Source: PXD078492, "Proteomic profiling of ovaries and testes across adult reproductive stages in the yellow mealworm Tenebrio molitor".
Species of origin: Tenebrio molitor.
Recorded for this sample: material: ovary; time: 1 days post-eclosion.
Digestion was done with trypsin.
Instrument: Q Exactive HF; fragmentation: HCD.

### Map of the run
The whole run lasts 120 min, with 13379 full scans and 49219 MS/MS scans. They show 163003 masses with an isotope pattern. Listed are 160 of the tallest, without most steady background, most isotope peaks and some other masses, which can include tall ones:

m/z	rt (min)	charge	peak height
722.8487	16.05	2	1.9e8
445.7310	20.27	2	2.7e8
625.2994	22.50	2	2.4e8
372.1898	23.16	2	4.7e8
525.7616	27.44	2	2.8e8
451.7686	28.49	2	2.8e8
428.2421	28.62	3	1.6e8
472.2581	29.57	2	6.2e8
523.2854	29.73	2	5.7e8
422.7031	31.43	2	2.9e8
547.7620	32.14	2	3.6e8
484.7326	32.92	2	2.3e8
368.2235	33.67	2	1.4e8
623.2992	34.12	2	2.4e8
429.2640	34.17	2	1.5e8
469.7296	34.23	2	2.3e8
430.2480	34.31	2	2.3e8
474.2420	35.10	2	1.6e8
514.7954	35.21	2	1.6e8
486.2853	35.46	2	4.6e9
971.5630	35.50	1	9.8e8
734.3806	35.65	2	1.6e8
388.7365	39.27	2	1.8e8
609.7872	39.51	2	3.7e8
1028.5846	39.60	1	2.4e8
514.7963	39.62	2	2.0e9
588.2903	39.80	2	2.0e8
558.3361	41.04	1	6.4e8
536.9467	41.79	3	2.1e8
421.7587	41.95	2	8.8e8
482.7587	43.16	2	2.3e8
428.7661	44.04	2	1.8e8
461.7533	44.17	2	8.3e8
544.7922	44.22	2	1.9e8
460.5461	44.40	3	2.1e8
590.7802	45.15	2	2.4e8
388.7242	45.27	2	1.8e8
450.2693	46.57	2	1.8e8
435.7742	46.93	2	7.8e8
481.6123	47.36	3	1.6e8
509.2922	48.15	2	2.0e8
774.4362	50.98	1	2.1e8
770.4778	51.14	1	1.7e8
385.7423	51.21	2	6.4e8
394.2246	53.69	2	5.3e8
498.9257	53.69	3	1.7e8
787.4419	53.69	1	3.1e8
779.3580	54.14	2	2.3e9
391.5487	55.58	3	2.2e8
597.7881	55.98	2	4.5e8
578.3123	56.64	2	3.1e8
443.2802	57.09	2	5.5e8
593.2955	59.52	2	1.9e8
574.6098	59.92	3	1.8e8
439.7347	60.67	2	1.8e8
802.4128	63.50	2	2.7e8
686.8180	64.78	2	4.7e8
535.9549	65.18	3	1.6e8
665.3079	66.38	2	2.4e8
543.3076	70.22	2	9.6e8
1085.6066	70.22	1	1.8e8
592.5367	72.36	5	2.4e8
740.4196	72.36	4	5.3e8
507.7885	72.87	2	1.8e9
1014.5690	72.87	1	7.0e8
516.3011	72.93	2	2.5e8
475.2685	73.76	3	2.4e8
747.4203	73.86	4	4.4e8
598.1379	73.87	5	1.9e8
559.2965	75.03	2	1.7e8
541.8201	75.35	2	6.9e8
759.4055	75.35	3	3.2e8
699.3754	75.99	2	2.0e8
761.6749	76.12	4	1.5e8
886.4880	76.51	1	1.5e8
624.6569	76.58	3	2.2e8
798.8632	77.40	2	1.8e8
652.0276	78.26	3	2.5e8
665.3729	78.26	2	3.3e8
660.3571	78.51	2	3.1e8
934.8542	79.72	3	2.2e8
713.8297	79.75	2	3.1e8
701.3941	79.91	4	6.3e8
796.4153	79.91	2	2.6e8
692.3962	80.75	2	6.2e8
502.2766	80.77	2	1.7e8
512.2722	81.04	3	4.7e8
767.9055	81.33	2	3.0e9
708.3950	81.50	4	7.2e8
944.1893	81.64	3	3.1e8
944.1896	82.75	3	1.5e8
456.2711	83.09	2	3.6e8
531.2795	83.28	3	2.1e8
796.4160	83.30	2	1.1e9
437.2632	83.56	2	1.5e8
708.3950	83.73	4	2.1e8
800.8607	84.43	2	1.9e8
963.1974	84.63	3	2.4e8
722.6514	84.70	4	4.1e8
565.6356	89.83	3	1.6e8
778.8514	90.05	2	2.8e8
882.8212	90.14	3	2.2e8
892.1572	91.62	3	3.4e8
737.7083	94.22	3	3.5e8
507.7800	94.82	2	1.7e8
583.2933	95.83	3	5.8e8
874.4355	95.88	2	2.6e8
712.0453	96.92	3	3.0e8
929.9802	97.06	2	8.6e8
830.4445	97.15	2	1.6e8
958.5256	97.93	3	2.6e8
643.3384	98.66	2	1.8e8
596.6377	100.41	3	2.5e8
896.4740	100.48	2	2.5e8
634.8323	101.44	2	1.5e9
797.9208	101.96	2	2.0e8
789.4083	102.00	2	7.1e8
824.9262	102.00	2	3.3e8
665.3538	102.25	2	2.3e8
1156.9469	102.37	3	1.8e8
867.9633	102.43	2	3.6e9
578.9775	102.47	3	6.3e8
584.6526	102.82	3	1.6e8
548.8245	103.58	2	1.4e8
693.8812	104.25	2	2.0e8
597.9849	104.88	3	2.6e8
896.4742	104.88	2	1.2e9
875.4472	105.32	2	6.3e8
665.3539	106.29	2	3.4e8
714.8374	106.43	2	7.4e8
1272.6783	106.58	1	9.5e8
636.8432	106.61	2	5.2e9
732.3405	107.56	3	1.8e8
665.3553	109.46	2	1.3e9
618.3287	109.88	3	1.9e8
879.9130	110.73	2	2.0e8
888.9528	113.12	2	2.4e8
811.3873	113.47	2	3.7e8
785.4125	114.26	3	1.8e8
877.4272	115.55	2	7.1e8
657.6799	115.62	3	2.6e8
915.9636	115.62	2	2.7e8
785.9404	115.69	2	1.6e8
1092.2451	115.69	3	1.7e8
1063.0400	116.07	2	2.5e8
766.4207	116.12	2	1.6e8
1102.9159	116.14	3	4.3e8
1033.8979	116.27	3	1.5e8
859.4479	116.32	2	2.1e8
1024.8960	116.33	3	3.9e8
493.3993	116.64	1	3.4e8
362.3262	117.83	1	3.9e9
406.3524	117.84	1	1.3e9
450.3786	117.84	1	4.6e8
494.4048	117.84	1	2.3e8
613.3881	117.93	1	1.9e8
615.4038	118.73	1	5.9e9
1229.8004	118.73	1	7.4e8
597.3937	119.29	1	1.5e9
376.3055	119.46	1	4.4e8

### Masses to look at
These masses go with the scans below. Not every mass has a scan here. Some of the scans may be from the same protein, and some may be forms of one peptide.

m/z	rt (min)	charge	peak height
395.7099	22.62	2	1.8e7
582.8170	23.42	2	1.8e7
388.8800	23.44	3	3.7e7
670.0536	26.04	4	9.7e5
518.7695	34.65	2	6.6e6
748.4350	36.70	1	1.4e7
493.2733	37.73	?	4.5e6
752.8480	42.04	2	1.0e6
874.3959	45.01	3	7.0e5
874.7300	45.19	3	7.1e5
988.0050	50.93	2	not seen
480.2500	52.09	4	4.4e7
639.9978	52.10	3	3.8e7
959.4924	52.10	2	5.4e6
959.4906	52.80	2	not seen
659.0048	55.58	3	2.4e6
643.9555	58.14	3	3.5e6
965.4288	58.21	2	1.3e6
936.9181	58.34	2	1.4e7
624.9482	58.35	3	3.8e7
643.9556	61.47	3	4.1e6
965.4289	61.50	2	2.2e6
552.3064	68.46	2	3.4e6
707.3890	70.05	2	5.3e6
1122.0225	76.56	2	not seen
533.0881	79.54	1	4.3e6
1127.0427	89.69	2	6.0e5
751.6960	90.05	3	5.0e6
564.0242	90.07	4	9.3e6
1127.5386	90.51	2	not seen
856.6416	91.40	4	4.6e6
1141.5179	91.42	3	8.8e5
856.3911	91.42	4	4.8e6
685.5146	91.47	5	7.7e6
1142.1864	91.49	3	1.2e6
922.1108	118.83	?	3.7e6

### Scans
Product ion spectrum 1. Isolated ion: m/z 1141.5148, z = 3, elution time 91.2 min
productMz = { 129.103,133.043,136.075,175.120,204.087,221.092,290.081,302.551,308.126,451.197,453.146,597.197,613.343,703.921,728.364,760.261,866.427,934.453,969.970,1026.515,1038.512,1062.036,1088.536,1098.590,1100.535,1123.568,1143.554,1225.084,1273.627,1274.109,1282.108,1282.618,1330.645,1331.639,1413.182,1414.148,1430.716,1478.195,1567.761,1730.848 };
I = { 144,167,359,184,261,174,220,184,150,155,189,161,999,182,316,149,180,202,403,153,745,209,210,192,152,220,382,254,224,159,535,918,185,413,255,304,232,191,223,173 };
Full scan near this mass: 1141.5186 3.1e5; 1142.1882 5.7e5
Shortlist:
- YGSC[Carbamidomethyl]EYVNYYAIAHYHTTQC[Carbamidomethyl]LVDHTTVR with an M+1 precursor: high, 98%
From: Vitellogenin domain-containing protein (GEV33_012923, A0A8J6H863)
Ions assigned: 175.120 y1 | 613.343 y5 | 728.364 y6 | 1100.535 y9 | 1430.716 y12 | 1567.761 y13 | 1730.848 y14 | 934.453 y15²⁺ | 969.970 y16²⁺ | 1026.515 y17²⁺ | 1062.036 y18²⁺ | 1143.554 y19²⁺ | 1225.084 y20²⁺ | 1282.108 y21²⁺ | 1331.639 y22²⁺ | 1413.182 y23²⁺ | 221.092 b2 | 308.126 b3 | 597.197 b5 | 760.261 b6 | 290.081 internal-C[Carbamidomethyl]E | 453.146 internal-C[Carbamidomethyl]EY | 133.043 C(cam) immonium | 136.075 Y immonium | 1282.618 y21²⁺ M+1

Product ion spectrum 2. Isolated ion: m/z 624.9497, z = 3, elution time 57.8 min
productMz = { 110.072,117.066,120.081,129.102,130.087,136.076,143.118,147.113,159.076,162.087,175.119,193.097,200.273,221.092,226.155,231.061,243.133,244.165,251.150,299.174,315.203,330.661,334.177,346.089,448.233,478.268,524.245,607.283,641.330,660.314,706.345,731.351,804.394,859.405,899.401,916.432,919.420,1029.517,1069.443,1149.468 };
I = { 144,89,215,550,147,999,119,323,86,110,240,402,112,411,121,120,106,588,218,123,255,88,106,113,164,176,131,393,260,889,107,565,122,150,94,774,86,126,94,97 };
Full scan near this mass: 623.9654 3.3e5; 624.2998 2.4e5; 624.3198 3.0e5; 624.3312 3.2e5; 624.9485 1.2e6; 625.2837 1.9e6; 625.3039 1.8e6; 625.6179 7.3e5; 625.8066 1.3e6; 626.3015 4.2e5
Shortlist:
- LHSDATVDDDYYYAPK: high, 99%
From: Vitellogenin domain-containing protein (GEV33_012923, A0A8J6H863)
Ions assigned: 147.113 y1 | 244.165 y2 | 315.203 y3 | 478.268 y4 | 641.330 y5 | 804.394 y6 | 919.420 y7 | 1149.468 y9 | 251.150 b2 | 524.245 b5 | 1069.443 b10 | 129.102 y1-H2O | 130.087 y1-NH3 | 226.155 y2-H2O | 607.283 b6-H2O | 706.345 b7-H2O | 231.061 internal-DD | 346.089 internal-DDD | 110.072 H immonium | 136.076 Y immonium
Probable co-eluting peptide: GYLGQAPDC[Carbamidomethyl]IR (2+), giving 175.119 y1 | 221.092 b2 | 334.177 b3 | 448.233 y3 | 660.314 y5 | 731.351 y6 | 859.405 y7 | 916.432 y8 | 1029.517 y9

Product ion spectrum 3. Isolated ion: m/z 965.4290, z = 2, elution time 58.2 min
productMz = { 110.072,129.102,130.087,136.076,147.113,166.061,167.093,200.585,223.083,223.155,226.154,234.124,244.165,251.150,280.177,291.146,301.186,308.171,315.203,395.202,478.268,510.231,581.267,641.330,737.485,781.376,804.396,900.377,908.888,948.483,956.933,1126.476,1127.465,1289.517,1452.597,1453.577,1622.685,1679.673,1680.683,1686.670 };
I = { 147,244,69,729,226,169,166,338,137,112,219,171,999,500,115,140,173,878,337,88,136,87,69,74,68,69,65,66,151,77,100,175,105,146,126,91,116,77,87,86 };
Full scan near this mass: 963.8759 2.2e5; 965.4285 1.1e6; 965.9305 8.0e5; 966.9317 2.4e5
Compared with scan 2, the neutral mass is about 57.02 Da heavier. Shared peaks include that scan's y1, y2, y3, y4, y5 and y6. Shifted by that mass: that scan's b2 to 308.171, b5 to 581.267, b10 to 1126.476.
Shortlist:
- LH[Carbamidomethyl]SDATVDDDYYYAPK: medium, 70%
From: Vitellogenin domain-containing protein (GEV33_012923, A0A8J6H863), if the peptide is right
Ions assigned: 147.113 y1 | 244.165 y2 | 315.203 y3 | 478.268 y4 | 641.330 y5 | 804.396 y6 | 1622.685 y14 | 908.888 y15²⁺ | 308.171 b2 | 395.202 b3 | 510.231 b4 | 581.267 b5 | 781.376 b7 | 1126.476 b10 | 1289.517 b11 | 1452.597 b12 | 1686.670 b14 | 129.102 y1-H2O | 130.087 y1-NH3 | 226.154 y2-H2O | 900.377 y15-NH3²⁺ | 280.177 a2 | 110.072 H immonium | 136.076 Y immonium

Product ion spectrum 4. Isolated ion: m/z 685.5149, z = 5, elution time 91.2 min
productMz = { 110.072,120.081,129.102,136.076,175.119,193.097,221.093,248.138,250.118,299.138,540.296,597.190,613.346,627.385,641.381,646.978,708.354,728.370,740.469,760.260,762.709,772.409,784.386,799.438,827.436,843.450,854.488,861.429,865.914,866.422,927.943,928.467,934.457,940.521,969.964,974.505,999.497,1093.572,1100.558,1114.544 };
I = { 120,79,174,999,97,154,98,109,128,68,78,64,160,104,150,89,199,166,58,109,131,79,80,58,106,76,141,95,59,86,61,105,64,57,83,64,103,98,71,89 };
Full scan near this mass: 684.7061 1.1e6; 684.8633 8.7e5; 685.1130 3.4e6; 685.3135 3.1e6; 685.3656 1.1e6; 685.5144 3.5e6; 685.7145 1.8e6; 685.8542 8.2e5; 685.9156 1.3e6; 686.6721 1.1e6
Shortlist:
- YGSC[Carbamidomethyl]EYVNYYAIAHYHTTQC[Carbamidomethyl]LVDHTTVR with an M+2 precursor: high, 98%
From: Vitellogenin domain-containing protein (GEV33_012923, A0A8J6H863)
Ions assigned: 175.119 y1 | 613.346 y5 | 728.370 y6 | 827.436 y7 | 940.521 y8 | 1100.558 y9 | 784.386 y13²⁺ | 865.914 y14²⁺ | 934.457 y15²⁺ | 969.964 y16²⁺ | 646.978 y16³⁺ | 708.354 y18³⁺ | 762.709 y19³⁺ | 221.093 b2 | 597.190 b5 | 760.260 b6 | 193.097 a2 | 110.072 H immonium | 136.076 Y immonium | 866.422 y14²⁺ M+1

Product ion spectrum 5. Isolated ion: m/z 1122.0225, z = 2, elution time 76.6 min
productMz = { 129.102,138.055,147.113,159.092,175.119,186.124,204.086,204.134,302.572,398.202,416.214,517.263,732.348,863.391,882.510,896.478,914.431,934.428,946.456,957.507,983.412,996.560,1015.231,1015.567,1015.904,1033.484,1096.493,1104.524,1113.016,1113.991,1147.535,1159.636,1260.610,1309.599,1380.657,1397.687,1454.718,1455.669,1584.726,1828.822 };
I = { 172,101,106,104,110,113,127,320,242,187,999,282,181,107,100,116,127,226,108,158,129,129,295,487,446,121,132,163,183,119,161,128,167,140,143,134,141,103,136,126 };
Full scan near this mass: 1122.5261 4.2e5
Shortlist:
- WTESGVEGHLNVAMSQTPDGK: high, 99%
From: Vitellogenin domain-containing protein (GEV33_012923, A0A8J6H863)
Ions assigned: 147.113 y1 | 204.134 y2 | 416.214 y4 | 517.263 y5 | 732.348 y7 | 863.391 y8 | 934.428 y9 | 1033.484 y10 | 1147.535 y11 | 1260.610 y12 | 1397.687 y13 | 1454.718 y14 | 983.412 b9 | 1096.493 b10 | 1309.599 b12 | 1380.657 b13 | 914.431 b17²⁺ | 129.102 y1-H2O | 186.124 y2-H2O | 398.202 y4-H2O | 1113.016 prec-H2O²⁺ | 159.092 W immonium

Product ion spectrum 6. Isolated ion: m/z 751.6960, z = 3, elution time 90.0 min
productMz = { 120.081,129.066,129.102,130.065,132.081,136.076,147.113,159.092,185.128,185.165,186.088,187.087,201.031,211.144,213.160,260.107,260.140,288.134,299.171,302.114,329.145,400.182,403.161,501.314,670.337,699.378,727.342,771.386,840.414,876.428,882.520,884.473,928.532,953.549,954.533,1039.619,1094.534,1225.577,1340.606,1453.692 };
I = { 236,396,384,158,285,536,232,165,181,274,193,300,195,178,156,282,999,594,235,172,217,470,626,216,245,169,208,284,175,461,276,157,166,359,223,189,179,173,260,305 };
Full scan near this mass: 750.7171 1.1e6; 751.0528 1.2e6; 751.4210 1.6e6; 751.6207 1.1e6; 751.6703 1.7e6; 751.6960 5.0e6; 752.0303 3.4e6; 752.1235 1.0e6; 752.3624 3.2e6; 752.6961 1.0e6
Shortlist:
- TWDVNAILDMNSGHTHNTVK: fairly high, 90%
From: Vitellogenin domain-containing protein (GEV33_012923, A0A8J6H863)
Ions assigned: 147.113 y1 | 699.378 y6 | 1094.534 y10 | 1225.577 y11 | 1340.606 y12 | 1453.692 y13 | 727.342 y13²⁺ | 876.428 y16²⁺ | 288.134 b2 | 403.161 b3 | 129.102 y1-H2O | 260.140 a2 | 299.171 internal-NAI | 329.145 internal-DVN | 400.182 internal-DVNA | 159.092 W immonium

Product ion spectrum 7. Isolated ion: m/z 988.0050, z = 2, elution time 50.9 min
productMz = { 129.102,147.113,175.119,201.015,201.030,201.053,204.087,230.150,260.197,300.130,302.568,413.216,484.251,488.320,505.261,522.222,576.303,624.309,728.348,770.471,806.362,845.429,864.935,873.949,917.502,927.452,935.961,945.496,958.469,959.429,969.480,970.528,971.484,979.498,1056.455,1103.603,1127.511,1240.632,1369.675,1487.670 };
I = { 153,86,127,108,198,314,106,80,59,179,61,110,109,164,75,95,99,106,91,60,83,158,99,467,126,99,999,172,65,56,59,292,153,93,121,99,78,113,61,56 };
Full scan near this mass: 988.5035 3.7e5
Shortlist:
- VEPSHQH[Carbamidomethyl]SVSNIDLSLR: very low, 15%
- VEPSH[Carbamidomethyl]QHSVSNIDLSLR: very low, 15%
- [Carbamidomethyl]-VEPSHQHSVSNIDLSLR: very low, 5%
The doubt is over which residue is modified.
From: Vitellogenin domain-containing protein (GEV33_012923, A0A8J6H863), if the peptide is right
Ions assigned (best match): 175.119 y1 | 488.320 y4 | 917.502 y8 | 1103.603 y10 | 873.949 y15²⁺ | 959.429 b8 | 1487.670 b13 | 864.935 y15-H2O²⁺ | 1127.511 b10-H2O | 979.498 prec-NH3²⁺

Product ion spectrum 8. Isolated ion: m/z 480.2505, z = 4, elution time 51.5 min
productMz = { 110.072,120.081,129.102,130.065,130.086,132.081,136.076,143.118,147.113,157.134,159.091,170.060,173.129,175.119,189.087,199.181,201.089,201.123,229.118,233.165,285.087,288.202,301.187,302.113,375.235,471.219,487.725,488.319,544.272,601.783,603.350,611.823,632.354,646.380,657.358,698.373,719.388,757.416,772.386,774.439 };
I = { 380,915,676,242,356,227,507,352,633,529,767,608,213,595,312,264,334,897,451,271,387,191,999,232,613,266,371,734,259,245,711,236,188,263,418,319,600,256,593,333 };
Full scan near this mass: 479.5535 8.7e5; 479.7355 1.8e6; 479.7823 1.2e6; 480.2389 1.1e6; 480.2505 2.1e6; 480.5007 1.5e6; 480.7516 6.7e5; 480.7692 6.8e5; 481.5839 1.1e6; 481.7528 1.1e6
Shortlist:
- VEPSHQHSVSNIDLSLR: fairly high, 90%
From: Vitellogenin domain-containing protein (GEV33_012923, A0A8J6H863)
Ions assigned: 175.119 y1 | 288.202 y2 | 375.235 y3 | 488.319 y4 | 603.350 y5 | 229.118 b2 | 601.783 b11²⁺ | 772.386 b14²⁺ | 544.272 b15³⁺ | 611.823 y11-H2O²⁺ | 201.123 a2 | 110.072 H immonium

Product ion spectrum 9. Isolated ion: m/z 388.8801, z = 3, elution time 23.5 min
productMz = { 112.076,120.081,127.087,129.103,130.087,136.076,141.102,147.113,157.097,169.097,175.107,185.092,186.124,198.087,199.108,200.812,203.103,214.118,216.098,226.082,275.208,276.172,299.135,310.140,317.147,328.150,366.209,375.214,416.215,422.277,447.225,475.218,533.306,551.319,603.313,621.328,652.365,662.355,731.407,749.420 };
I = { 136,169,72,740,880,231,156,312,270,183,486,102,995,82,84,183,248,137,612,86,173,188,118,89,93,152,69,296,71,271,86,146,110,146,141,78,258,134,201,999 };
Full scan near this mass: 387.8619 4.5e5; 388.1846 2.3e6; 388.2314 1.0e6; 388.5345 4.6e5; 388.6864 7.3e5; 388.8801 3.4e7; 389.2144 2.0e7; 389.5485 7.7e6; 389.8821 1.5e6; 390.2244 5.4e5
Shortlist:
- TTNVPTEFKK: high, 99%
From: Vitellogenin domain-containing protein (GEV33_012923, A0A8J6H863)
Ions assigned: 147.113 y1 | 275.208 y2 | 422.277 y3 | 551.319 y4 | 652.365 y5 | 749.420 y6 | 375.214 y6²⁺ | 203.103 b2 | 317.147 b3 | 416.215 b4 | 129.103 y1-H2O | 130.087 y1-NH3 | 533.306 y4-H2O | 731.407 y6-H2O | 366.209 y6-H2O²⁺ | 185.092 b2-H2O | 299.135 b3-H2O | 175.107 a2 | 186.124 internal-NV-CO | 198.087 internal-TN-H2O | 199.108 internal-PT | 214.118 internal-NV | 216.098 internal-TN | 276.172 internal-FK | 310.140 internal-PTE-H2O | 328.150 internal-PTE | 475.218 internal-PTEF | 603.313 internal-PTEFK | 120.081 F immonium

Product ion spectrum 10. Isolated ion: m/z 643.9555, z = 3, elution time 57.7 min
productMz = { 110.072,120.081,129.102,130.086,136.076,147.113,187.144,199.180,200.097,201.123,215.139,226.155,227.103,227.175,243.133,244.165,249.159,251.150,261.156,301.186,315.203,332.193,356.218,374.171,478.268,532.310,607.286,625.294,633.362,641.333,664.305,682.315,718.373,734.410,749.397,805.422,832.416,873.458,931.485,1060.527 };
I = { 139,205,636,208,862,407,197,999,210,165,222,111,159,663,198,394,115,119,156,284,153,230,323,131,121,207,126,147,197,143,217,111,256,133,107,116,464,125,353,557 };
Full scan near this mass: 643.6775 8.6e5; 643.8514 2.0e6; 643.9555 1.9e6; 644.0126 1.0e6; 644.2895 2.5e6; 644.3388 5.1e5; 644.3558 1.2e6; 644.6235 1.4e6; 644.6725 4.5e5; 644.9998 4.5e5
Shortlist:
- [Carbamidomethyl]-LHSDATVDDDYYYAPK: very low, 10%
- LHSDATVDD[Carbamidomethyl]DYYYAPK: very low, 5%
- LHSDATVDDD[Carbamidomethyl]YYYAPK: very low, 5%
- LHSDATVD[Carbamidomethyl]DDYYYAPK: very low, 5%
The doubt is over which residue is modified.
From: Vitellogenin domain-containing protein (GEV33_012923, A0A8J6H863), if the peptide is right
Ions assigned (best match): 147.113 y1 | 244.165 y2 | 315.203 y3 | 478.268 y4 | 641.333 y5 | 682.315 b6 | 129.102 y1-H2O | 130.086 y1-NH3 | 226.155 y2-H2O | 664.305 b6-H2O | 110.072 H immonium | 136.076 Y immonium

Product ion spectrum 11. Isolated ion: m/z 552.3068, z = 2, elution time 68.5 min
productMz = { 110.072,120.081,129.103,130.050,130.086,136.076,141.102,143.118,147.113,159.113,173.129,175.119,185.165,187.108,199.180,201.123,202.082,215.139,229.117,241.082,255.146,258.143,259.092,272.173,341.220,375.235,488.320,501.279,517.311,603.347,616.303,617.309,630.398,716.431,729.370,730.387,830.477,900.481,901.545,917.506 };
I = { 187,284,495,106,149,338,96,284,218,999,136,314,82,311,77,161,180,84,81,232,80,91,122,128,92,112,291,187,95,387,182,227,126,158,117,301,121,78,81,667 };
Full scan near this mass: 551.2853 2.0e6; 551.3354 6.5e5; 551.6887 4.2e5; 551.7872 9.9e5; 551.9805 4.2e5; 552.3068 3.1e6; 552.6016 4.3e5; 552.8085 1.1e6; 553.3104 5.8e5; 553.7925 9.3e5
Against scan 8, this peptide measures about 814.37 Da lighter. Recurring here: scan 8's y1, y3, y4 and y5.
Shortlist:
- SVSNIDLSLR: high, 99%
From: Vitellogenin domain-containing protein (GEV33_012923, A0A8J6H863)
Ions assigned: 175.119 y1 | 375.235 y3 | 488.320 y4 | 603.347 y5 | 716.431 y6 | 830.477 y7 | 917.506 y8 | 187.108 b2 | 900.481 y8-NH3 | 159.113 a2 | 173.129 internal-LS-CO | 201.123 internal-LS | 202.082 internal-SN | 229.117 internal-ID

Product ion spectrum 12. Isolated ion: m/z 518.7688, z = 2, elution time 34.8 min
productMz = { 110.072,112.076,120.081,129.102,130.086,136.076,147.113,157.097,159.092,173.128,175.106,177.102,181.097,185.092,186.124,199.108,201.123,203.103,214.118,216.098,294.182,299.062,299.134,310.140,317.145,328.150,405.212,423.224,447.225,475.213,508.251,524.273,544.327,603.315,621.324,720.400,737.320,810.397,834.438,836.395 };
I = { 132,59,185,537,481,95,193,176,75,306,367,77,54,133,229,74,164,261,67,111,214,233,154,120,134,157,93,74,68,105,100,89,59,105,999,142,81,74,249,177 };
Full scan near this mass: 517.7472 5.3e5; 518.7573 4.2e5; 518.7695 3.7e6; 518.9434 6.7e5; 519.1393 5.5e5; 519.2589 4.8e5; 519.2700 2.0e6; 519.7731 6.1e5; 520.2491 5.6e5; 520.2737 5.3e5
Compared with scan 9, this peptide measures about 128.10 Da lighter. Shared peaks include that scan's b2, b3 and y1. Shifted by that mass: scan 9's y3 to 294.182 (y2 here), y4 to 423.224 (y3 here), y5 to 524.273 (y4 here), y6 to 621.324 (y5 here).
Shortlist:
- TTNVPTEFK: high, 99%
From: Vitellogenin domain-containing protein (GEV33_012923, A0A8J6H863)
Ions assigned: 147.113 y1 | 294.182 y2 | 423.224 y3 | 524.273 y4 | 621.324 y5 | 834.438 y7 | 203.103 b2 | 317.145 b3 | 129.102 y1-H2O | 130.086 y1-NH3 | 405.212 y3-H2O | 603.315 y5-H2O | 185.092 b2-H2O | 299.134 b3-H2O | 175.106 a2 | 181.097 internal-PT-H2O | 186.124 internal-NV-CO | 199.108 internal-PT | 214.118 internal-NV | 216.098 internal-TN | 310.140 internal-PTE-H2O | 328.150 internal-PTE | 120.081 F immonium

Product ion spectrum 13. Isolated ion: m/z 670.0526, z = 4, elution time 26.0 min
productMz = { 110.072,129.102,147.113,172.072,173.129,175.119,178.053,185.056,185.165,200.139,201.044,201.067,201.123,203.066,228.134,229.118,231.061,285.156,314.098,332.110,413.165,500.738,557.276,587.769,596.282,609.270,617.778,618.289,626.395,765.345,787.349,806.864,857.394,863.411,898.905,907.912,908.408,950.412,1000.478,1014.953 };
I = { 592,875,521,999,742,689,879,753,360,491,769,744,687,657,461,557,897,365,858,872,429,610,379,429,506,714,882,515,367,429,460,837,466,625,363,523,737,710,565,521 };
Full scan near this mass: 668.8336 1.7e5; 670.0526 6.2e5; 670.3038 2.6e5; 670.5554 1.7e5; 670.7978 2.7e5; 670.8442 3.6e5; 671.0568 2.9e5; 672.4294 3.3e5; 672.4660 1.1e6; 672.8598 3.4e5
Shortlist:
- DDTVID[Carbamidomethyl]VTMTGQQSHEQEQGHHK: very low, 15%
- DDTVIDVTM[Carbamidomethyl]TGQQSHEQEQGHHK: very low, 10%
- DDTVIDVTMTGQQSH[Carbamidomethyl]EQEQGHHK: very low, 5%
The doubt is over which residue is modified.
From: Vitellogenin domain-containing protein (GEV33_012923, A0A8J6H863), if the peptide is right
Ions assigned (best match): 147.113 y1 | 863.411 y7 | 765.345 y13²⁺ | 231.061 b2 | 332.110 b3 | 129.102 y1-H2O | 806.864 y14-H2O²⁺ | 314.098 b3-H2O | 413.165 b4-H2O | 203.066 a2 | 110.072 H immonium

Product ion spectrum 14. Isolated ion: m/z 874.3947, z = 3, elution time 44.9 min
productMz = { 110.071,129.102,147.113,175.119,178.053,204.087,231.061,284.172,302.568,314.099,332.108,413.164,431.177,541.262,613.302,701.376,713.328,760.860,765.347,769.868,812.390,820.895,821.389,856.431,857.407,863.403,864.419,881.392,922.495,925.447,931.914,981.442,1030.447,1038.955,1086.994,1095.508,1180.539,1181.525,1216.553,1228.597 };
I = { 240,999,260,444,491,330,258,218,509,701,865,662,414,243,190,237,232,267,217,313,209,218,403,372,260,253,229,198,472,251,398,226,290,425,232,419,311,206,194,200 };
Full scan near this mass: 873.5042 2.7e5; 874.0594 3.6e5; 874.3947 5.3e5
Shortlist:
- DDTVIDVTMTGQQSHEQEQGHHK with an M+1 precursor: high, 99%
From: Vitellogenin domain-containing protein (GEV33_012923, A0A8J6H863)
Ions assigned: 147.113 y1 | 284.172 y2 | 863.403 y7 | 1216.553 y10 | 765.347 y13²⁺ | 881.392 y15²⁺ | 931.914 y16²⁺ | 981.442 y17²⁺ | 1038.955 y18²⁺ | 1095.508 y19²⁺ | 231.061 b2 | 332.108 b3 | 431.177 b4 | 129.102 y1-H2O | 1030.447 y18-NH3²⁺ | 1086.994 y19-NH3²⁺ | 314.099 b3-H2O | 413.164 b4-H2O | 110.071 H immonium

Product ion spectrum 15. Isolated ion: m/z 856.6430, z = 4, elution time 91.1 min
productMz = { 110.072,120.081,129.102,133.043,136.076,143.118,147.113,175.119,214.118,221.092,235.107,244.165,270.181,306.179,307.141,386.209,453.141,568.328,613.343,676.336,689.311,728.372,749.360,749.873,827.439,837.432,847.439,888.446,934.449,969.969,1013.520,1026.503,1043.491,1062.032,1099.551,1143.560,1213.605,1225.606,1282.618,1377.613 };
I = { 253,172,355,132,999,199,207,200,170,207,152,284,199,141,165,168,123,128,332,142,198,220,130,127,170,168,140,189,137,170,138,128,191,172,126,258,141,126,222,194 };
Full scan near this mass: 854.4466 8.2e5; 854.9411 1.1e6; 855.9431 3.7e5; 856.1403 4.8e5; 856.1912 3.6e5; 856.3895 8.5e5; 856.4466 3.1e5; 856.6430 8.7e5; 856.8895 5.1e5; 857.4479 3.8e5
Shortlist:
- YGSC[Carbamidomethyl]EYVNYYAIAHYHTTQC[Carbamidomethyl]LVDHTTVR with an M+2 precursor: fairly high, 90%
From: Vitellogenin domain-containing protein (GEV33_012923, A0A8J6H863)
Ions assigned: 175.119 y1 | 613.343 y5 | 728.372 y6 | 827.439 y7 | 934.449 y15²⁺ | 969.969 y16²⁺ | 1026.503 y17²⁺ | 1062.032 y18²⁺ | 1143.560 y19²⁺ | 221.092 b2 | 214.118 internal-VN | 235.107 internal-YA | 110.072 H immonium | 133.043 C(cam) immonium | 136.076 Y immonium

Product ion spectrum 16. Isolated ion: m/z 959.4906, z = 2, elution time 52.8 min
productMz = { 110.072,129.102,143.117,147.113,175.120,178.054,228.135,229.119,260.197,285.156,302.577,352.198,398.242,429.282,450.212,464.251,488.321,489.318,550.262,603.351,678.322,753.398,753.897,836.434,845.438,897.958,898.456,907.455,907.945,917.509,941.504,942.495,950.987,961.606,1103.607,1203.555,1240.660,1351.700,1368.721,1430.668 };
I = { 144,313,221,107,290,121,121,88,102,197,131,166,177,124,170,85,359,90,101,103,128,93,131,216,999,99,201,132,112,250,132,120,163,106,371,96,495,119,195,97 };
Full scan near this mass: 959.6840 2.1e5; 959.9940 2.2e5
Same neutral mass as scan 8, in a different charge state. Recurring here: scan 8's b2, y1, y4 and y5.
Shortlist:
- VEPSHQHSVSNIDLSLR: high, 99%
From: Vitellogenin domain-containing protein (GEV33_012923, A0A8J6H863)
Ions assigned: 175.120 y1 | 488.321 y4 | 603.351 y5 | 917.509 y8 | 1103.607 y10 | 1240.660 y11 | 1368.721 y12 | 753.398 y13²⁺ | 845.438 y15²⁺ | 229.119 b2 | 550.262 b5 | 678.322 b6 | 1430.668 b13 | 1351.700 y12-NH3 | 836.434 y15-H2O²⁺ | 950.987 prec-NH3²⁺ | 228.135 internal-NI | 450.212 internal-PSHQ | 110.072 H immonium | 753.897 y13²⁺ M+1

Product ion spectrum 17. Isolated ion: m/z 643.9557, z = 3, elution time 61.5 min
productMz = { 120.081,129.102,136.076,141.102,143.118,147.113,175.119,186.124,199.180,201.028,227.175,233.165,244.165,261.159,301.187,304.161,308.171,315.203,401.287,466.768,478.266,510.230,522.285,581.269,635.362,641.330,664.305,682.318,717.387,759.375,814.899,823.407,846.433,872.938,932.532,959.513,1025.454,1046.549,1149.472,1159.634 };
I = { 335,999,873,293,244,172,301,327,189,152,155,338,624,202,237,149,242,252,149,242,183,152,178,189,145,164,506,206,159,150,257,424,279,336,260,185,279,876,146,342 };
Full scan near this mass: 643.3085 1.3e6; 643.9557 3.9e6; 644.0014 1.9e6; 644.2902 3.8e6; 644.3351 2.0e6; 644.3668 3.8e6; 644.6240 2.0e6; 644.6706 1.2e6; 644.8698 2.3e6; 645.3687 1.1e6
Relative to scan 2, the neutral mass is about 57.02 Da heavier. Recurring here: that scan's y1, y2, y3, y4, y5 and y9. Shifted by that mass: that scan's b2 to 308.171, b5 to 581.269.
Shortlist:
- [Carbamidomethyl]-LHSDATVDDDYYYAPK: low, 60%
- LH[Carbamidomethyl]SDATVDDDYYYAPK: very low, 10%
The doubt is over which residue is modified.
From: Vitellogenin domain-containing protein (GEV33_012923, A0A8J6H863), if the peptide is right
Ions assigned (best match): 147.113 y1 | 244.165 y2 | 315.203 y3 | 478.266 y4 | 641.330 y5 | 1149.472 y9 | 308.171 b2 | 510.230 b4 | 581.269 b5 | 682.318 b6 | 129.102 y1-H2O | 664.305 b6-H2O | 143.118 a1 | 136.076 Y immonium

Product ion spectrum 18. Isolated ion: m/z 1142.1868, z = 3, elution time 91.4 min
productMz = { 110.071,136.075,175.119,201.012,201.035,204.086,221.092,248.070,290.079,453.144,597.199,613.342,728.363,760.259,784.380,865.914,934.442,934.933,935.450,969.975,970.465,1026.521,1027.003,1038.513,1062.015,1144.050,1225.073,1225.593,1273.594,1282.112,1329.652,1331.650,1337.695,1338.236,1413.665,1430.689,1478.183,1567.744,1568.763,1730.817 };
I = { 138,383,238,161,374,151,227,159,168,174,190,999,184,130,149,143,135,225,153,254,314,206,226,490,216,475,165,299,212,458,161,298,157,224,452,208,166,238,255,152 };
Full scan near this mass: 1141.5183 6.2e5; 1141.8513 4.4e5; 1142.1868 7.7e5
Shortlist:
- YGSC[Carbamidomethyl]EYVNYYAIAHYHTTQC[Carbamidomethyl]LVDHTTVR with an M+3 precursor: fairly high, 95%
From: Vitellogenin domain-containing protein (GEV33_012923, A0A8J6H863)
Ions assigned: 175.119 y1 | 613.342 y5 | 728.363 y6 | 1329.652 y11 | 1430.689 y12 | 1567.744 y13 | 784.380 y13²⁺ | 1730.817 y14 | 865.914 y14²⁺ | 934.442 y15²⁺ | 969.975 y16²⁺ | 1026.521 y17²⁺ | 1062.015 y18²⁺ | 1225.073 y20²⁺ | 1282.112 y21²⁺ | 1331.650 y22²⁺ | 221.092 b2 | 597.199 b5 | 760.259 b6 | 1413.665 y12-NH3 | 1273.594 y21-NH3²⁺ | 248.070 internal-SC[Carbamidomethyl] | 290.079 internal-C[Carbamidomethyl]E | 453.144 internal-C[Carbamidomethyl]EY | 110.071 H immonium | 136.075 Y immonium

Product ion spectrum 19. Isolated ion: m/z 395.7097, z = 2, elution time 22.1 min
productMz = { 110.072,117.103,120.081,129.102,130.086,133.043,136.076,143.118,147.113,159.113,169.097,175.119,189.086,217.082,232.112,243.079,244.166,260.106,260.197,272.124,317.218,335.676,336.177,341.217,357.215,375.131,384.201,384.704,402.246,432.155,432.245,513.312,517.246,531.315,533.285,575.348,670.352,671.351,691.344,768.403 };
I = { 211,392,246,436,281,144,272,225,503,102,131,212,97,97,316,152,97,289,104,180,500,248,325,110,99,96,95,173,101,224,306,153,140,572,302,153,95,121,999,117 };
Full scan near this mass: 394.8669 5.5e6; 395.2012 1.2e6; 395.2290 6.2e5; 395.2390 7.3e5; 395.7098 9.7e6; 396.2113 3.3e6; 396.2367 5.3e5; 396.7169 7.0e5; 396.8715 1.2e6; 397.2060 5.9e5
Shortlist:
- VC[Carbamidomethyl]VDGIK: high, 99%
From: Vitellogenin domain-containing protein (GEV33_012923, A0A8J6H863)
Ions assigned: 147.113 y1 | 260.197 y2 | 317.218 y3 | 432.245 y4 | 531.315 y5 | 691.344 y6 | 260.106 b2 | 129.102 y1-H2O | 130.086 y1-NH3 | 232.112 a2 | 272.124 internal-VDG | 375.131 internal-C[Carbamidomethyl]VD | 432.155 internal-C[Carbamidomethyl]VDG | 133.043 C(cam) immonium

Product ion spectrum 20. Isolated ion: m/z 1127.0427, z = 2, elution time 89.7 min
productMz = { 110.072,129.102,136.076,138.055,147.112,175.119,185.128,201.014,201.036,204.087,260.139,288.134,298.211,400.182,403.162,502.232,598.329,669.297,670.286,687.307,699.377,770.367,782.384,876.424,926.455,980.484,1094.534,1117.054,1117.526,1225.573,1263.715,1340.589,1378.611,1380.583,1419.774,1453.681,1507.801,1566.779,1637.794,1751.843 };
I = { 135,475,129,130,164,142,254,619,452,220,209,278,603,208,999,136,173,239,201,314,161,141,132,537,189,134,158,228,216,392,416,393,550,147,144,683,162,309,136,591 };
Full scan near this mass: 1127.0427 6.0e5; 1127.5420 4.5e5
Same neutral mass as scan 6, in a different charge state and at about the same time. Recurring here: scan 6's b3, y1, y6, y10, y11, y12, y13 and y16²⁺.
Shortlist:
- TWDVNAILDMNSGHTHNTVK: high, 99%
From: Vitellogenin domain-containing protein (GEV33_012923, A0A8J6H863)
Ions assigned: 147.112 y1 | 598.329 y5 | 699.377 y6 | 980.484 y9 | 1094.534 y10 | 1225.573 y11 | 1340.589 y12 | 1453.681 y13 | 1566.779 y14 | 1637.794 y15 | 1751.843 y16 | 876.424 y16²⁺ | 288.134 b2 | 403.162 b3 | 502.232 b4 | 687.307 b6 | 129.102 y1-H2O | 669.297 b6-H2O | 670.286 b6-NH3 | 782.384 b7-H2O | 260.139 a2 | 185.128 internal-AI | 298.211 internal-AIL | 400.182 internal-DVNA | 110.072 H immonium

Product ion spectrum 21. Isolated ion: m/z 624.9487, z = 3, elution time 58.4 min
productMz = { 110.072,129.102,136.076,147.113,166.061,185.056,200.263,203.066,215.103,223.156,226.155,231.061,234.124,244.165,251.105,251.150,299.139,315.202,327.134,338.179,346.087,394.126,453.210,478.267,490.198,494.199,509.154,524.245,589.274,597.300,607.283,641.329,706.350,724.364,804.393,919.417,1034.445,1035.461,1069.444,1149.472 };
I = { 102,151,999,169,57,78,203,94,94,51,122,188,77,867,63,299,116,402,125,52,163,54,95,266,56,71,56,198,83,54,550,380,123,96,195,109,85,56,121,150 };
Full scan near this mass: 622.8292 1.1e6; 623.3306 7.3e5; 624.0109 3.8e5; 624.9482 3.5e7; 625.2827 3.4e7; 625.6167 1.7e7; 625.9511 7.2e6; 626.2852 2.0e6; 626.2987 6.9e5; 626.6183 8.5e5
The same precursor as scan 2. The peaks in common include that scan's y1, y2, y3, y4, y5, y6, y7 and y9.
Shortlist:
- LHSDATVDDDYYYAPK: high, 99%
From: Vitellogenin domain-containing protein (GEV33_012923, A0A8J6H863)
Ions assigned: 147.113 y1 | 244.165 y2 | 315.202 y3 | 478.267 y4 | 641.329 y5 | 804.393 y6 | 919.417 y7 | 1034.445 y8 | 1149.472 y9 | 251.150 b2 | 338.179 b3 | 453.210 b4 | 524.245 b5 | 724.364 b7 | 1069.444 b10 | 129.102 y1-H2O | 226.155 y2-H2O | 607.283 b6-H2O | 706.350 b7-H2O | 223.156 a2 | 185.056 internal-SD-H2O | 203.066 internal-SD | 215.103 internal-VD | 231.061 internal-DD | 299.139 internal-YY-CO | 327.134 internal-YY | 346.087 internal-DDD | 394.126 internal-DDY | 490.198 internal-YYY | 509.154 internal-DDDY | 110.072 H immonium | 136.076 Y immonium

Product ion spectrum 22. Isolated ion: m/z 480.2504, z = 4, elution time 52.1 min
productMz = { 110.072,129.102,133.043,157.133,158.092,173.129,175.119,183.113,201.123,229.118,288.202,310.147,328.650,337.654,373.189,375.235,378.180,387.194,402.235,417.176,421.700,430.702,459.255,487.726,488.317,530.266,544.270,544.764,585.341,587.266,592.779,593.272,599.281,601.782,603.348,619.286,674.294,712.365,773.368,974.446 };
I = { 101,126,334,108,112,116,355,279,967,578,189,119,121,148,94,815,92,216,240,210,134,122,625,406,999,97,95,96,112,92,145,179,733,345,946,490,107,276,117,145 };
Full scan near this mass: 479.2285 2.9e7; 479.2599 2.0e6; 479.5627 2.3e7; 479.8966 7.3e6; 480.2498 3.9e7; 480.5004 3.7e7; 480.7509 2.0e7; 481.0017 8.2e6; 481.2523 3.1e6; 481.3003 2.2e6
The same precursor as scan 8. Recurring here: that scan's b2, b11²⁺, b15³⁺, y1, y2, y3, y4 and y5.
Shortlist:
- VEPSHQHSVSNIDLSLR: high, 99%
From: Vitellogenin domain-containing protein (GEV33_012923, A0A8J6H863)
Ions assigned: 175.119 y1 | 288.202 y2 | 375.235 y3 | 488.317 y4 | 603.348 y5 | 459.255 y8²⁺ | 229.118 b2 | 544.764 b10²⁺ | 601.782 b11²⁺ | 544.270 b15³⁺ | 158.092 y1-NH3 | 585.341 y5-H2O | 592.779 b11-H2O²⁺ | 593.272 b11-NH3²⁺ | 201.123 a2 | 587.266 internal-PSHQH | 110.072 H immonium

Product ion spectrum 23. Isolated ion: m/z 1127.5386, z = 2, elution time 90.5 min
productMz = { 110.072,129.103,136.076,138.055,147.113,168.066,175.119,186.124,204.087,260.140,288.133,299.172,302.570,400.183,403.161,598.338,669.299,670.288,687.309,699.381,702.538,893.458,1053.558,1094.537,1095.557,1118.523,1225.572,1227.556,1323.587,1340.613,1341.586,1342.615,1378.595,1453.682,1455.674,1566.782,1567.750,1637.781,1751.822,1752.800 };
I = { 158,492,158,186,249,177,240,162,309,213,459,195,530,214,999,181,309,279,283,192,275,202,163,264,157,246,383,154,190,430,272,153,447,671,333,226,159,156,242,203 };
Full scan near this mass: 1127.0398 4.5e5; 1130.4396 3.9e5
Shortlist:
- TWDVNAILDMNSGHTHNTVK with an M+1 precursor: high, 99%
From: Vitellogenin domain-containing protein (GEV33_012923, A0A8J6H863)
Ions assigned: 147.113 y1 | 598.338 y5 | 699.381 y6 | 893.458 y8 | 1094.537 y10 | 1225.572 y11 | 1340.613 y12 | 1453.682 y13 | 1566.782 y14 | 1637.781 y15 | 1751.822 y16 | 288.133 b2 | 403.161 b3 | 687.309 b6 | 129.103 y1-H2O | 1323.587 y12-NH3 | 669.299 b6-H2O | 670.288 b6-NH3 | 1342.615 b12-H2O | 260.140 a2 | 1118.523 prec-NH3²⁺ | 299.172 internal-NAI | 400.183 internal-DVNA | 110.072 H immonium

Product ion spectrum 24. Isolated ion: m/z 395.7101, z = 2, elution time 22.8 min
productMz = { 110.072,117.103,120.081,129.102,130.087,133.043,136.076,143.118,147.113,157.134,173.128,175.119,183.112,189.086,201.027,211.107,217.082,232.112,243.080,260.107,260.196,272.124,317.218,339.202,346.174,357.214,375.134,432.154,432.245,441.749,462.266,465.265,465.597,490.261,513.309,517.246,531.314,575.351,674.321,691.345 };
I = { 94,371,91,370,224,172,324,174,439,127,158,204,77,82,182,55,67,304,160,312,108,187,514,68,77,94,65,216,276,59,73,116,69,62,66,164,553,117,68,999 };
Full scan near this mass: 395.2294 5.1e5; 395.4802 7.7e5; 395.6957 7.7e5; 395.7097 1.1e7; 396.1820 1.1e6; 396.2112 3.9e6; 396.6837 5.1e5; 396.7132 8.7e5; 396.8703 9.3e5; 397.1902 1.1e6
The same precursor as scan 19. Shared peaks include that scan's b2, y1, y2, y3, y4, y5 and y6.
Shortlist:
- VC[Carbamidomethyl]VDGIK: high, 99%
From: Vitellogenin domain-containing protein (GEV33_012923, A0A8J6H863)
Ions assigned: 147.113 y1 | 260.196 y2 | 317.218 y3 | 432.245 y4 | 531.314 y5 | 691.345 y6 | 346.174 y6²⁺ | 260.107 b2 | 129.102 y1-H2O | 130.087 y1-NH3 | 674.321 y6-NH3 | 232.112 a2 | 272.124 internal-VDG | 375.134 internal-C[Carbamidomethyl]VD | 432.154 internal-C[Carbamidomethyl]VDG | 133.043 C(cam) immonium

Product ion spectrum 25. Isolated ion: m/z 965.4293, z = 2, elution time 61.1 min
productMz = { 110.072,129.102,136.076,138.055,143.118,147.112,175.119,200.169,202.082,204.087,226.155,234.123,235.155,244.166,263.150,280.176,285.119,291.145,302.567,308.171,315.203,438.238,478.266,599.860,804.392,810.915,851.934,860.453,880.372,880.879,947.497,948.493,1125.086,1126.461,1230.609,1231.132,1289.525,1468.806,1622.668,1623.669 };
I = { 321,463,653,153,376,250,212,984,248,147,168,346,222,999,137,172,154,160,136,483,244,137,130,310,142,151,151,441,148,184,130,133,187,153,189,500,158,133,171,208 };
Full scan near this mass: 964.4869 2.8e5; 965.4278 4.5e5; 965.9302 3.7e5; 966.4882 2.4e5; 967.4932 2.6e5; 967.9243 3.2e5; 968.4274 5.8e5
Shortlist:
- [Carbamidomethyl]-LHSDATVDDDYYYAPK: low, 45%
- LH[Carbamidomethyl]SDATVDDDYYYAPK: very low, 30%
The doubt is over which residue is modified.
From: Vitellogenin domain-containing protein (GEV33_012923, A0A8J6H863), if the peptide is right
Ions assigned (best match): 147.112 y1 | 244.166 y2 | 315.203 y3 | 478.266 y4 | 804.392 y6 | 1622.668 y14 | 880.372 y15²⁺ | 308.171 b2 | 1126.461 b10 | 1289.525 b11 | 129.102 y1-H2O | 226.155 y2-H2O | 143.118 a1 | 280.176 a2 | 110.072 H immonium | 136.076 Y immonium | 880.879 y15²⁺ M+1 | 1623.669 y14 M+1

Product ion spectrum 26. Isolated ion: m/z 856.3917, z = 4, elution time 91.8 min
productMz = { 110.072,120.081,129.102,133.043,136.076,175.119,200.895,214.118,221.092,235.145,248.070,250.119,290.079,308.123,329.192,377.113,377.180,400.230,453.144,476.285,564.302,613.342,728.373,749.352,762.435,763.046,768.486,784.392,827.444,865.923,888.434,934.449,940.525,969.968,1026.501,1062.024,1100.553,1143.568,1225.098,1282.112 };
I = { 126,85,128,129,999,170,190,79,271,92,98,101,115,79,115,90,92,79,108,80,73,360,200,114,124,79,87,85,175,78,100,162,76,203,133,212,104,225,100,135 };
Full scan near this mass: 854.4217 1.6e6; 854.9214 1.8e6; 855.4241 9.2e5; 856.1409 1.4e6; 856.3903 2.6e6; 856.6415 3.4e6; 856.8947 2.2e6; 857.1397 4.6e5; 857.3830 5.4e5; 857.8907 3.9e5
Shortlist:
- YGSC[Carbamidomethyl]EYVNYYAIAHYHTTQC[Carbamidomethyl]LVDHTTVR with an M+1 precursor: high, 99%
From: Vitellogenin domain-containing protein (GEV33_012923, A0A8J6H863)
Ions assigned: 175.119 y1 | 476.285 y4 | 613.342 y5 | 728.373 y6 | 827.444 y7 | 940.525 y8 | 1100.553 y9 | 784.392 y13²⁺ | 865.923 y14²⁺ | 934.449 y15²⁺ | 969.968 y16²⁺ | 1026.501 y17²⁺ | 1062.024 y18²⁺ | 1143.568 y19²⁺ | 1225.098 y20²⁺ | 1282.112 y21²⁺ | 221.092 b2 | 308.123 b3 | 214.118 internal-VN | 248.070 internal-SC[Carbamidomethyl] | 290.079 internal-C[Carbamidomethyl]E | 377.113 internal-SC[Carbamidomethyl]E | 377.180 internal-YVN | 453.144 internal-C[Carbamidomethyl]EY | 110.072 H immonium | 133.043 C(cam) immonium | 136.076 Y immonium

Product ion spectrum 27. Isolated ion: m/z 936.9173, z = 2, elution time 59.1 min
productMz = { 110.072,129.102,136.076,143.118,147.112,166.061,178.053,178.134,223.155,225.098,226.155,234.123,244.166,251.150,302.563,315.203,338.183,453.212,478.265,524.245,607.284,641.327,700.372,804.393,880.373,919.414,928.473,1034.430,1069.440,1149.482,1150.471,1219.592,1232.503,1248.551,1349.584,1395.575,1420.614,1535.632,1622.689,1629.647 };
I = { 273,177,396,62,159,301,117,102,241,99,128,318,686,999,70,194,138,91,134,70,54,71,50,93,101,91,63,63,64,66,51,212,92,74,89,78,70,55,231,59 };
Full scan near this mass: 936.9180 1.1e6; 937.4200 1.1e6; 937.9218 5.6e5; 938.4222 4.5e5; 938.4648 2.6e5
The same neutral mass as scan 21, in a different charge state. Recurring here: that scan's y2, y3, y4, y5, y6, y7, y8 and y9.
Shortlist:
- LHSDATVDDDYYYAPK: high, 99%
From: Vitellogenin domain-containing protein (GEV33_012923, A0A8J6H863)
Ions assigned: 147.112 y1 | 244.166 y2 | 315.203 y3 | 478.265 y4 | 641.327 y5 | 804.393 y6 | 919.414 y7 | 1034.430 y8 | 1149.482 y9 | 1248.551 y10 | 1349.584 y11 | 1420.614 y12 | 1535.632 y13 | 1622.689 y14 | 880.373 y15²⁺ | 251.150 b2 | 338.183 b3 | 453.212 b4 | 524.245 b5 | 1069.440 b10 | 1232.503 b11 | 1395.575 b12 | 1629.647 b14 | 129.102 y1-H2O | 226.155 y2-H2O | 607.284 b6-H2O | 223.155 a2 | 225.098 internal-HS | 110.072 H immonium | 136.076 Y immonium

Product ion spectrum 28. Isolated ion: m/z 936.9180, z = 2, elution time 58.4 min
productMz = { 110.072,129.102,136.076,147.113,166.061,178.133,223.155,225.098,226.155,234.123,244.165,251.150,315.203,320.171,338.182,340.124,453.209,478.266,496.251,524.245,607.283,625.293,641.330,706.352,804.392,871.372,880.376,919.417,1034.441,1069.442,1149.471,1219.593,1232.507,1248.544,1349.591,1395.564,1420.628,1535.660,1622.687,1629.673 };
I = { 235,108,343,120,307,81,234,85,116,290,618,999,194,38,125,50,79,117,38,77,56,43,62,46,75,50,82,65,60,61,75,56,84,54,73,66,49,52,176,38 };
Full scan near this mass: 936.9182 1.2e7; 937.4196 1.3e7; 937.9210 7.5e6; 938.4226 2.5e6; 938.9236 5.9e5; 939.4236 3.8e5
Same precursor as scan 27. Shared peaks include scan 27's y8, y9, y10, y11, y12, y13, y14 and y15²⁺.
Shortlist:
- LHSDATVDDDYYYAPK: high, 99%
From: Vitellogenin domain-containing protein (GEV33_012923, A0A8J6H863)
Ions assigned: 147.113 y1 | 244.165 y2 | 315.203 y3 | 478.266 y4 | 641.330 y5 | 804.392 y6 | 919.417 y7 | 1034.441 y8 | 1149.471 y9 | 1248.544 y10 | 1349.591 y11 | 1420.628 y12 | 1535.660 y13 | 1622.687 y14 | 880.376 y15²⁺ | 251.150 b2 | 338.182 b3 | 453.209 b4 | 524.245 b5 | 625.293 b6 | 1069.442 b10 | 1232.507 b11 | 1395.564 b12 | 1629.673 b14 | 129.102 y1-H2O | 226.155 y2-H2O | 871.372 y15-H2O²⁺ | 320.171 b3-H2O | 607.283 b6-H2O | 706.352 b7-H2O | 223.155 a2 | 496.251 a5 | 225.098 internal-HS | 340.124 internal-HSD | 110.072 H immonium | 136.076 Y immonium

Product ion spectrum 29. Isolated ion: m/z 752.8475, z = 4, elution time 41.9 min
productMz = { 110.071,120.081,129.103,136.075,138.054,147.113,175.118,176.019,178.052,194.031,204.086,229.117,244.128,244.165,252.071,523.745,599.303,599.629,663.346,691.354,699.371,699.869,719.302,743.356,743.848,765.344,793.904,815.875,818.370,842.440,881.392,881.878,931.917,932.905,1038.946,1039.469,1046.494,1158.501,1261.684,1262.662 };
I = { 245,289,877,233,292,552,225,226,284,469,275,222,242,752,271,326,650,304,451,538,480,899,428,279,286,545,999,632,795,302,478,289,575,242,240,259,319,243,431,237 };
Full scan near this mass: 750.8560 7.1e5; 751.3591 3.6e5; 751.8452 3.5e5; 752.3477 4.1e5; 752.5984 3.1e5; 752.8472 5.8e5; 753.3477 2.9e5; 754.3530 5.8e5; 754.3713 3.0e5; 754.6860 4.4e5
Shortlist:
- C[Carbamidomethyl]VKDDTVIDVTMTGQQSHEQEQGHHK with an M+1 precursor: fairly high, 90%
From: Vitellogenin domain-containing protein (GEV33_012923, A0A8J6H863)
Ions assigned: 147.113 y1 | 765.344 y13²⁺ | 815.875 y14²⁺ | 881.392 y15²⁺ | 931.917 y16²⁺ | 1038.946 y18²⁺ | 719.302 b6 | 818.370 b7 | 1046.494 b9 | 523.745 b9²⁺ | 129.103 y1-H2O | 110.071 H immonium

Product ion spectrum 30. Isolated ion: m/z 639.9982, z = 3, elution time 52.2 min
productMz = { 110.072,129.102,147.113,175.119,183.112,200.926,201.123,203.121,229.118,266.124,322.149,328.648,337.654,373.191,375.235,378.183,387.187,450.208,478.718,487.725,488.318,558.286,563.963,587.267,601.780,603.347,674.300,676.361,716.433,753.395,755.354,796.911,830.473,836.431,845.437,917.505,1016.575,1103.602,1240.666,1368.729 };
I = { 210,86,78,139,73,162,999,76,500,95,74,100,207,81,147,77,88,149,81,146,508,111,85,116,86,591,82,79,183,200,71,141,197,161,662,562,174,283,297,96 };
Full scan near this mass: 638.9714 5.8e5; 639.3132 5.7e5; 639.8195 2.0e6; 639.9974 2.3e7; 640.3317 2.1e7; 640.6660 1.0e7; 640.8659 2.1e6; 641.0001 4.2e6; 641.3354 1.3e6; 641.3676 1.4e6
The same neutral mass as scan 8, at another charge. Shared peaks include that scan's b2, b11²⁺, y1, y3, y4 and y5.
Shortlist:
- VEPSHQHSVSNIDLSLR: high, 99%
From: Vitellogenin domain-containing protein (GEV33_012923, A0A8J6H863)
Ions assigned: 175.119 y1 | 375.235 y3 | 488.318 y4 | 603.347 y5 | 716.433 y6 | 830.473 y7 | 917.505 y8 | 1016.575 y9 | 1103.602 y10 | 1240.666 y11 | 1368.729 y12 | 753.395 y13²⁺ | 796.911 y14²⁺ | 845.437 y15²⁺ | 563.963 y15³⁺ | 229.118 b2 | 601.780 b11²⁺ | 836.431 y15-H2O²⁺ | 201.123 a2 | 266.124 internal-HQ | 322.149 internal-PSH | 450.208 internal-PSHQ | 587.267 internal-PSHQH | 674.300 internal-PSHQHS | 110.072 H immonium

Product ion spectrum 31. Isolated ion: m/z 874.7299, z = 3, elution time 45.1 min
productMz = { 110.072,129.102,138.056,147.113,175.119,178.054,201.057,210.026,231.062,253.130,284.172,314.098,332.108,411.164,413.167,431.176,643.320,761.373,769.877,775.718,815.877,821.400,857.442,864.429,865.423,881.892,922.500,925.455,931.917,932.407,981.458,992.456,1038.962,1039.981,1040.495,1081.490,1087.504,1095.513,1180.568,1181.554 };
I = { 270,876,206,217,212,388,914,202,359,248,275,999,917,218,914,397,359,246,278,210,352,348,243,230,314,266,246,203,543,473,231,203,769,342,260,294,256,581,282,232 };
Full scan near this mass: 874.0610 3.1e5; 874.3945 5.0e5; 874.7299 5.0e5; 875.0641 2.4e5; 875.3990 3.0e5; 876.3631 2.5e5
Shortlist:
- DDTVIDVTMTGQQSHEQEQGHHK with an M+2 precursor: fairly high, 90%
From: Vitellogenin domain-containing protein (GEV33_012923, A0A8J6H863)
Ions assigned: 147.113 y1 | 284.172 y2 | 992.456 y8 | 815.877 y14²⁺ | 931.917 y16²⁺ | 981.458 y17²⁺ | 1038.962 y18²⁺ | 1095.513 y19²⁺ | 231.062 b2 | 332.108 b3 | 431.176 b4 | 129.102 y1-H2O | 314.098 b3-H2O | 413.167 b4-H2O | 110.072 H immonium

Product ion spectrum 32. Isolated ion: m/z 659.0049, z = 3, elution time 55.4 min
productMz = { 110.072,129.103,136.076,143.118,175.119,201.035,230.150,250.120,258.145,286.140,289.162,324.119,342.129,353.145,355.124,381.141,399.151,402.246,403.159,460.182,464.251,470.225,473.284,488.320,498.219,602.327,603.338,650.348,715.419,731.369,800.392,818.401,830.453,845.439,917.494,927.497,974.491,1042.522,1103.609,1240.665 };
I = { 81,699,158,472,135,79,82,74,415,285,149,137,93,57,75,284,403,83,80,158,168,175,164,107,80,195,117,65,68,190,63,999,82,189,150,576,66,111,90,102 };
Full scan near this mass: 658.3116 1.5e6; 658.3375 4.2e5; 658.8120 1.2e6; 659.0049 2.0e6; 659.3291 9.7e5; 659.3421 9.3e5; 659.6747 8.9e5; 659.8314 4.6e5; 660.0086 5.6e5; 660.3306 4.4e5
Compared with scan 8, this peptide measures about 57.02 Da heavier. The peaks in common include that scan's y1 and y4. Moved by the same mass: scan 8's b2 to 286.140.
Shortlist:
- [Carbamidomethyl]-VEPSHQHSVSNIDLSLR: low, 55%
- VE[Carbamidomethyl]PSHQHSVSNIDLSLR: very low, 15%
The doubt is over which residue is modified.
From: Vitellogenin domain-containing protein (GEV33_012923, A0A8J6H863), if the peptide is right
Ions assigned (best match): 175.119 y1 | 488.320 y4 | 1103.609 y10 | 1240.665 y11 | 845.439 y15²⁺ | 286.140 b2 | 470.225 b4 | 129.103 a1 | 258.145 a2 | 110.072 H immonium

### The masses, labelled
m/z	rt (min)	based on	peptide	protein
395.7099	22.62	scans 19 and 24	VC[Carbamidomethyl]VDGIK	Vitellogenin domain-containing protein (A0A8J6H863)
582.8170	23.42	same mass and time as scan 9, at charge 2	TTNVPTEFKK	Vitellogenin domain-containing protein (A0A8J6H863)
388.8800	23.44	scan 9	TTNVPTEFKK	Vitellogenin domain-containing protein (A0A8J6H863)
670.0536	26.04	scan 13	DDTVID[Carbamidomethyl]VTMTGQQSHEQEQGHHK (only a guess)	Vitellogenin domain-containing protein (A0A8J6H863), if the peptide is right
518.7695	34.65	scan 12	TTNVPTEFK	Vitellogenin domain-containing protein (A0A8J6H863)
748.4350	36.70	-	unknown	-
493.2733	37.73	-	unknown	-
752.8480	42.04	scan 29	C[Carbamidomethyl]VKDDTVIDVTMTGQQSHEQEQGHHK with an M+1 precursor	Vitellogenin domain-containing protein (A0A8J6H863)
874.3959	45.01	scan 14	DDTVIDVTMTGQQSHEQEQGHHK with an M+1 precursor	Vitellogenin domain-containing protein (A0A8J6H863)
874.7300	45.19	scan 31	DDTVIDVTMTGQQSHEQEQGHHK with an M+2 precursor	Vitellogenin domain-containing protein (A0A8J6H863)
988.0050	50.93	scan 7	VEPSHQH[Carbamidomethyl]SVSNIDLSLR (only a guess)	Vitellogenin domain-containing protein (A0A8J6H863), if the peptide is right
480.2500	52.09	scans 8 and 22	VEPSHQHSVSNIDLSLR	Vitellogenin domain-containing protein (A0A8J6H863)
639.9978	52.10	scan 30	VEPSHQHSVSNIDLSLR	Vitellogenin domain-containing protein (A0A8J6H863)
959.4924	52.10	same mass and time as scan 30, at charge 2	VEPSHQHSVSNIDLSLR	Vitellogenin domain-containing protein (A0A8J6H863)
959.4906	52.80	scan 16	VEPSHQHSVSNIDLSLR	Vitellogenin domain-containing protein (A0A8J6H863)
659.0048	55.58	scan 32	[Carbamidomethyl]-VEPSHQHSVSNIDLSLR (uncertain)	Vitellogenin domain-containing protein (A0A8J6H863), if the peptide is right
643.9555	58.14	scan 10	[Carbamidomethyl]-LHSDATVDDDYYYAPK (only a guess)	Vitellogenin domain-containing protein (A0A8J6H863), if the peptide is right
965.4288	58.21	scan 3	LH[Carbamidomethyl]SDATVDDDYYYAPK (uncertain)	Vitellogenin domain-containing protein (A0A8J6H863), if the peptide is right
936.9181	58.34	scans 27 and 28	LHSDATVDDDYYYAPK	Vitellogenin domain-containing protein (A0A8J6H863)
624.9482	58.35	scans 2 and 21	LHSDATVDDDYYYAPK	Vitellogenin domain-containing protein (A0A8J6H863)
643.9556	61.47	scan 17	[Carbamidomethyl]-LHSDATVDDDYYYAPK (uncertain)	Vitellogenin domain-containing protein (A0A8J6H863), if the peptide is right
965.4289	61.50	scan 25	[Carbamidomethyl]-LHSDATVDDDYYYAPK (only a guess)	Vitellogenin domain-containing protein (A0A8J6H863), if the peptide is right
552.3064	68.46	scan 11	SVSNIDLSLR	Vitellogenin domain-containing protein (A0A8J6H863)
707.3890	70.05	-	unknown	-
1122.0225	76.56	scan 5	WTESGVEGHLNVAMSQTPDGK	Vitellogenin domain-containing protein (A0A8J6H863)
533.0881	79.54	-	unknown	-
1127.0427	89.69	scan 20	TWDVNAILDMNSGHTHNTVK	Vitellogenin domain-containing protein (A0A8J6H863)
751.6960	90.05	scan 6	TWDVNAILDMNSGHTHNTVK	Vitellogenin domain-containing protein (A0A8J6H863)
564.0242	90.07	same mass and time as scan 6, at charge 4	TWDVNAILDMNSGHTHNTVK	Vitellogenin domain-containing protein (A0A8J6H863)
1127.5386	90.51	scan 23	TWDVNAILDMNSGHTHNTVK with an M+1 precursor	Vitellogenin domain-containing protein (A0A8J6H863)
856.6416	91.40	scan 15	YGSC[Carbamidomethyl]EYVNYYAIAHYHTTQC[Carbamidomethyl]LVDHTTVR with an M+2 precursor	Vitellogenin domain-containing protein (A0A8J6H863)
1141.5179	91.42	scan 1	YGSC[Carbamidomethyl]EYVNYYAIAHYHTTQC[Carbamidomethyl]LVDHTTVR with an M+1 precursor	Vitellogenin domain-containing protein (A0A8J6H863)
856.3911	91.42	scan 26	YGSC[Carbamidomethyl]EYVNYYAIAHYHTTQC[Carbamidomethyl]LVDHTTVR with an M+1 precursor	Vitellogenin domain-containing protein (A0A8J6H863)
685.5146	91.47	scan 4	YGSC[Carbamidomethyl]EYVNYYAIAHYHTTQC[Carbamidomethyl]LVDHTTVR with an M+2 precursor	Vitellogenin domain-containing protein (A0A8J6H863)
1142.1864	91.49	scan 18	YGSC[Carbamidomethyl]EYVNYYAIAHYHTTQC[Carbamidomethyl]LVDHTTVR with an M+3 precursor	Vitellogenin domain-containing protein (A0A8J6H863)
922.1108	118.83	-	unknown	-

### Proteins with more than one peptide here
- Scans 1, 2, 4, 5, 6, 8, 9, 11, 12, 14, 15, 16, 18, 19, 20, 21, 22, 23, 24, 26, 27, 28, 29, 30 and 31: 11 peptides of Vitellogenin domain-containing protein (GEV33_012923, A0A8J6H863). These scans cover residues 2439-2471, 2491-2510, 2525-2531, 2533-2607 and 2615-2624 of its 4800 residues. Scans 3, 7, 10, 13, 17, 25 and 32 may belong here too.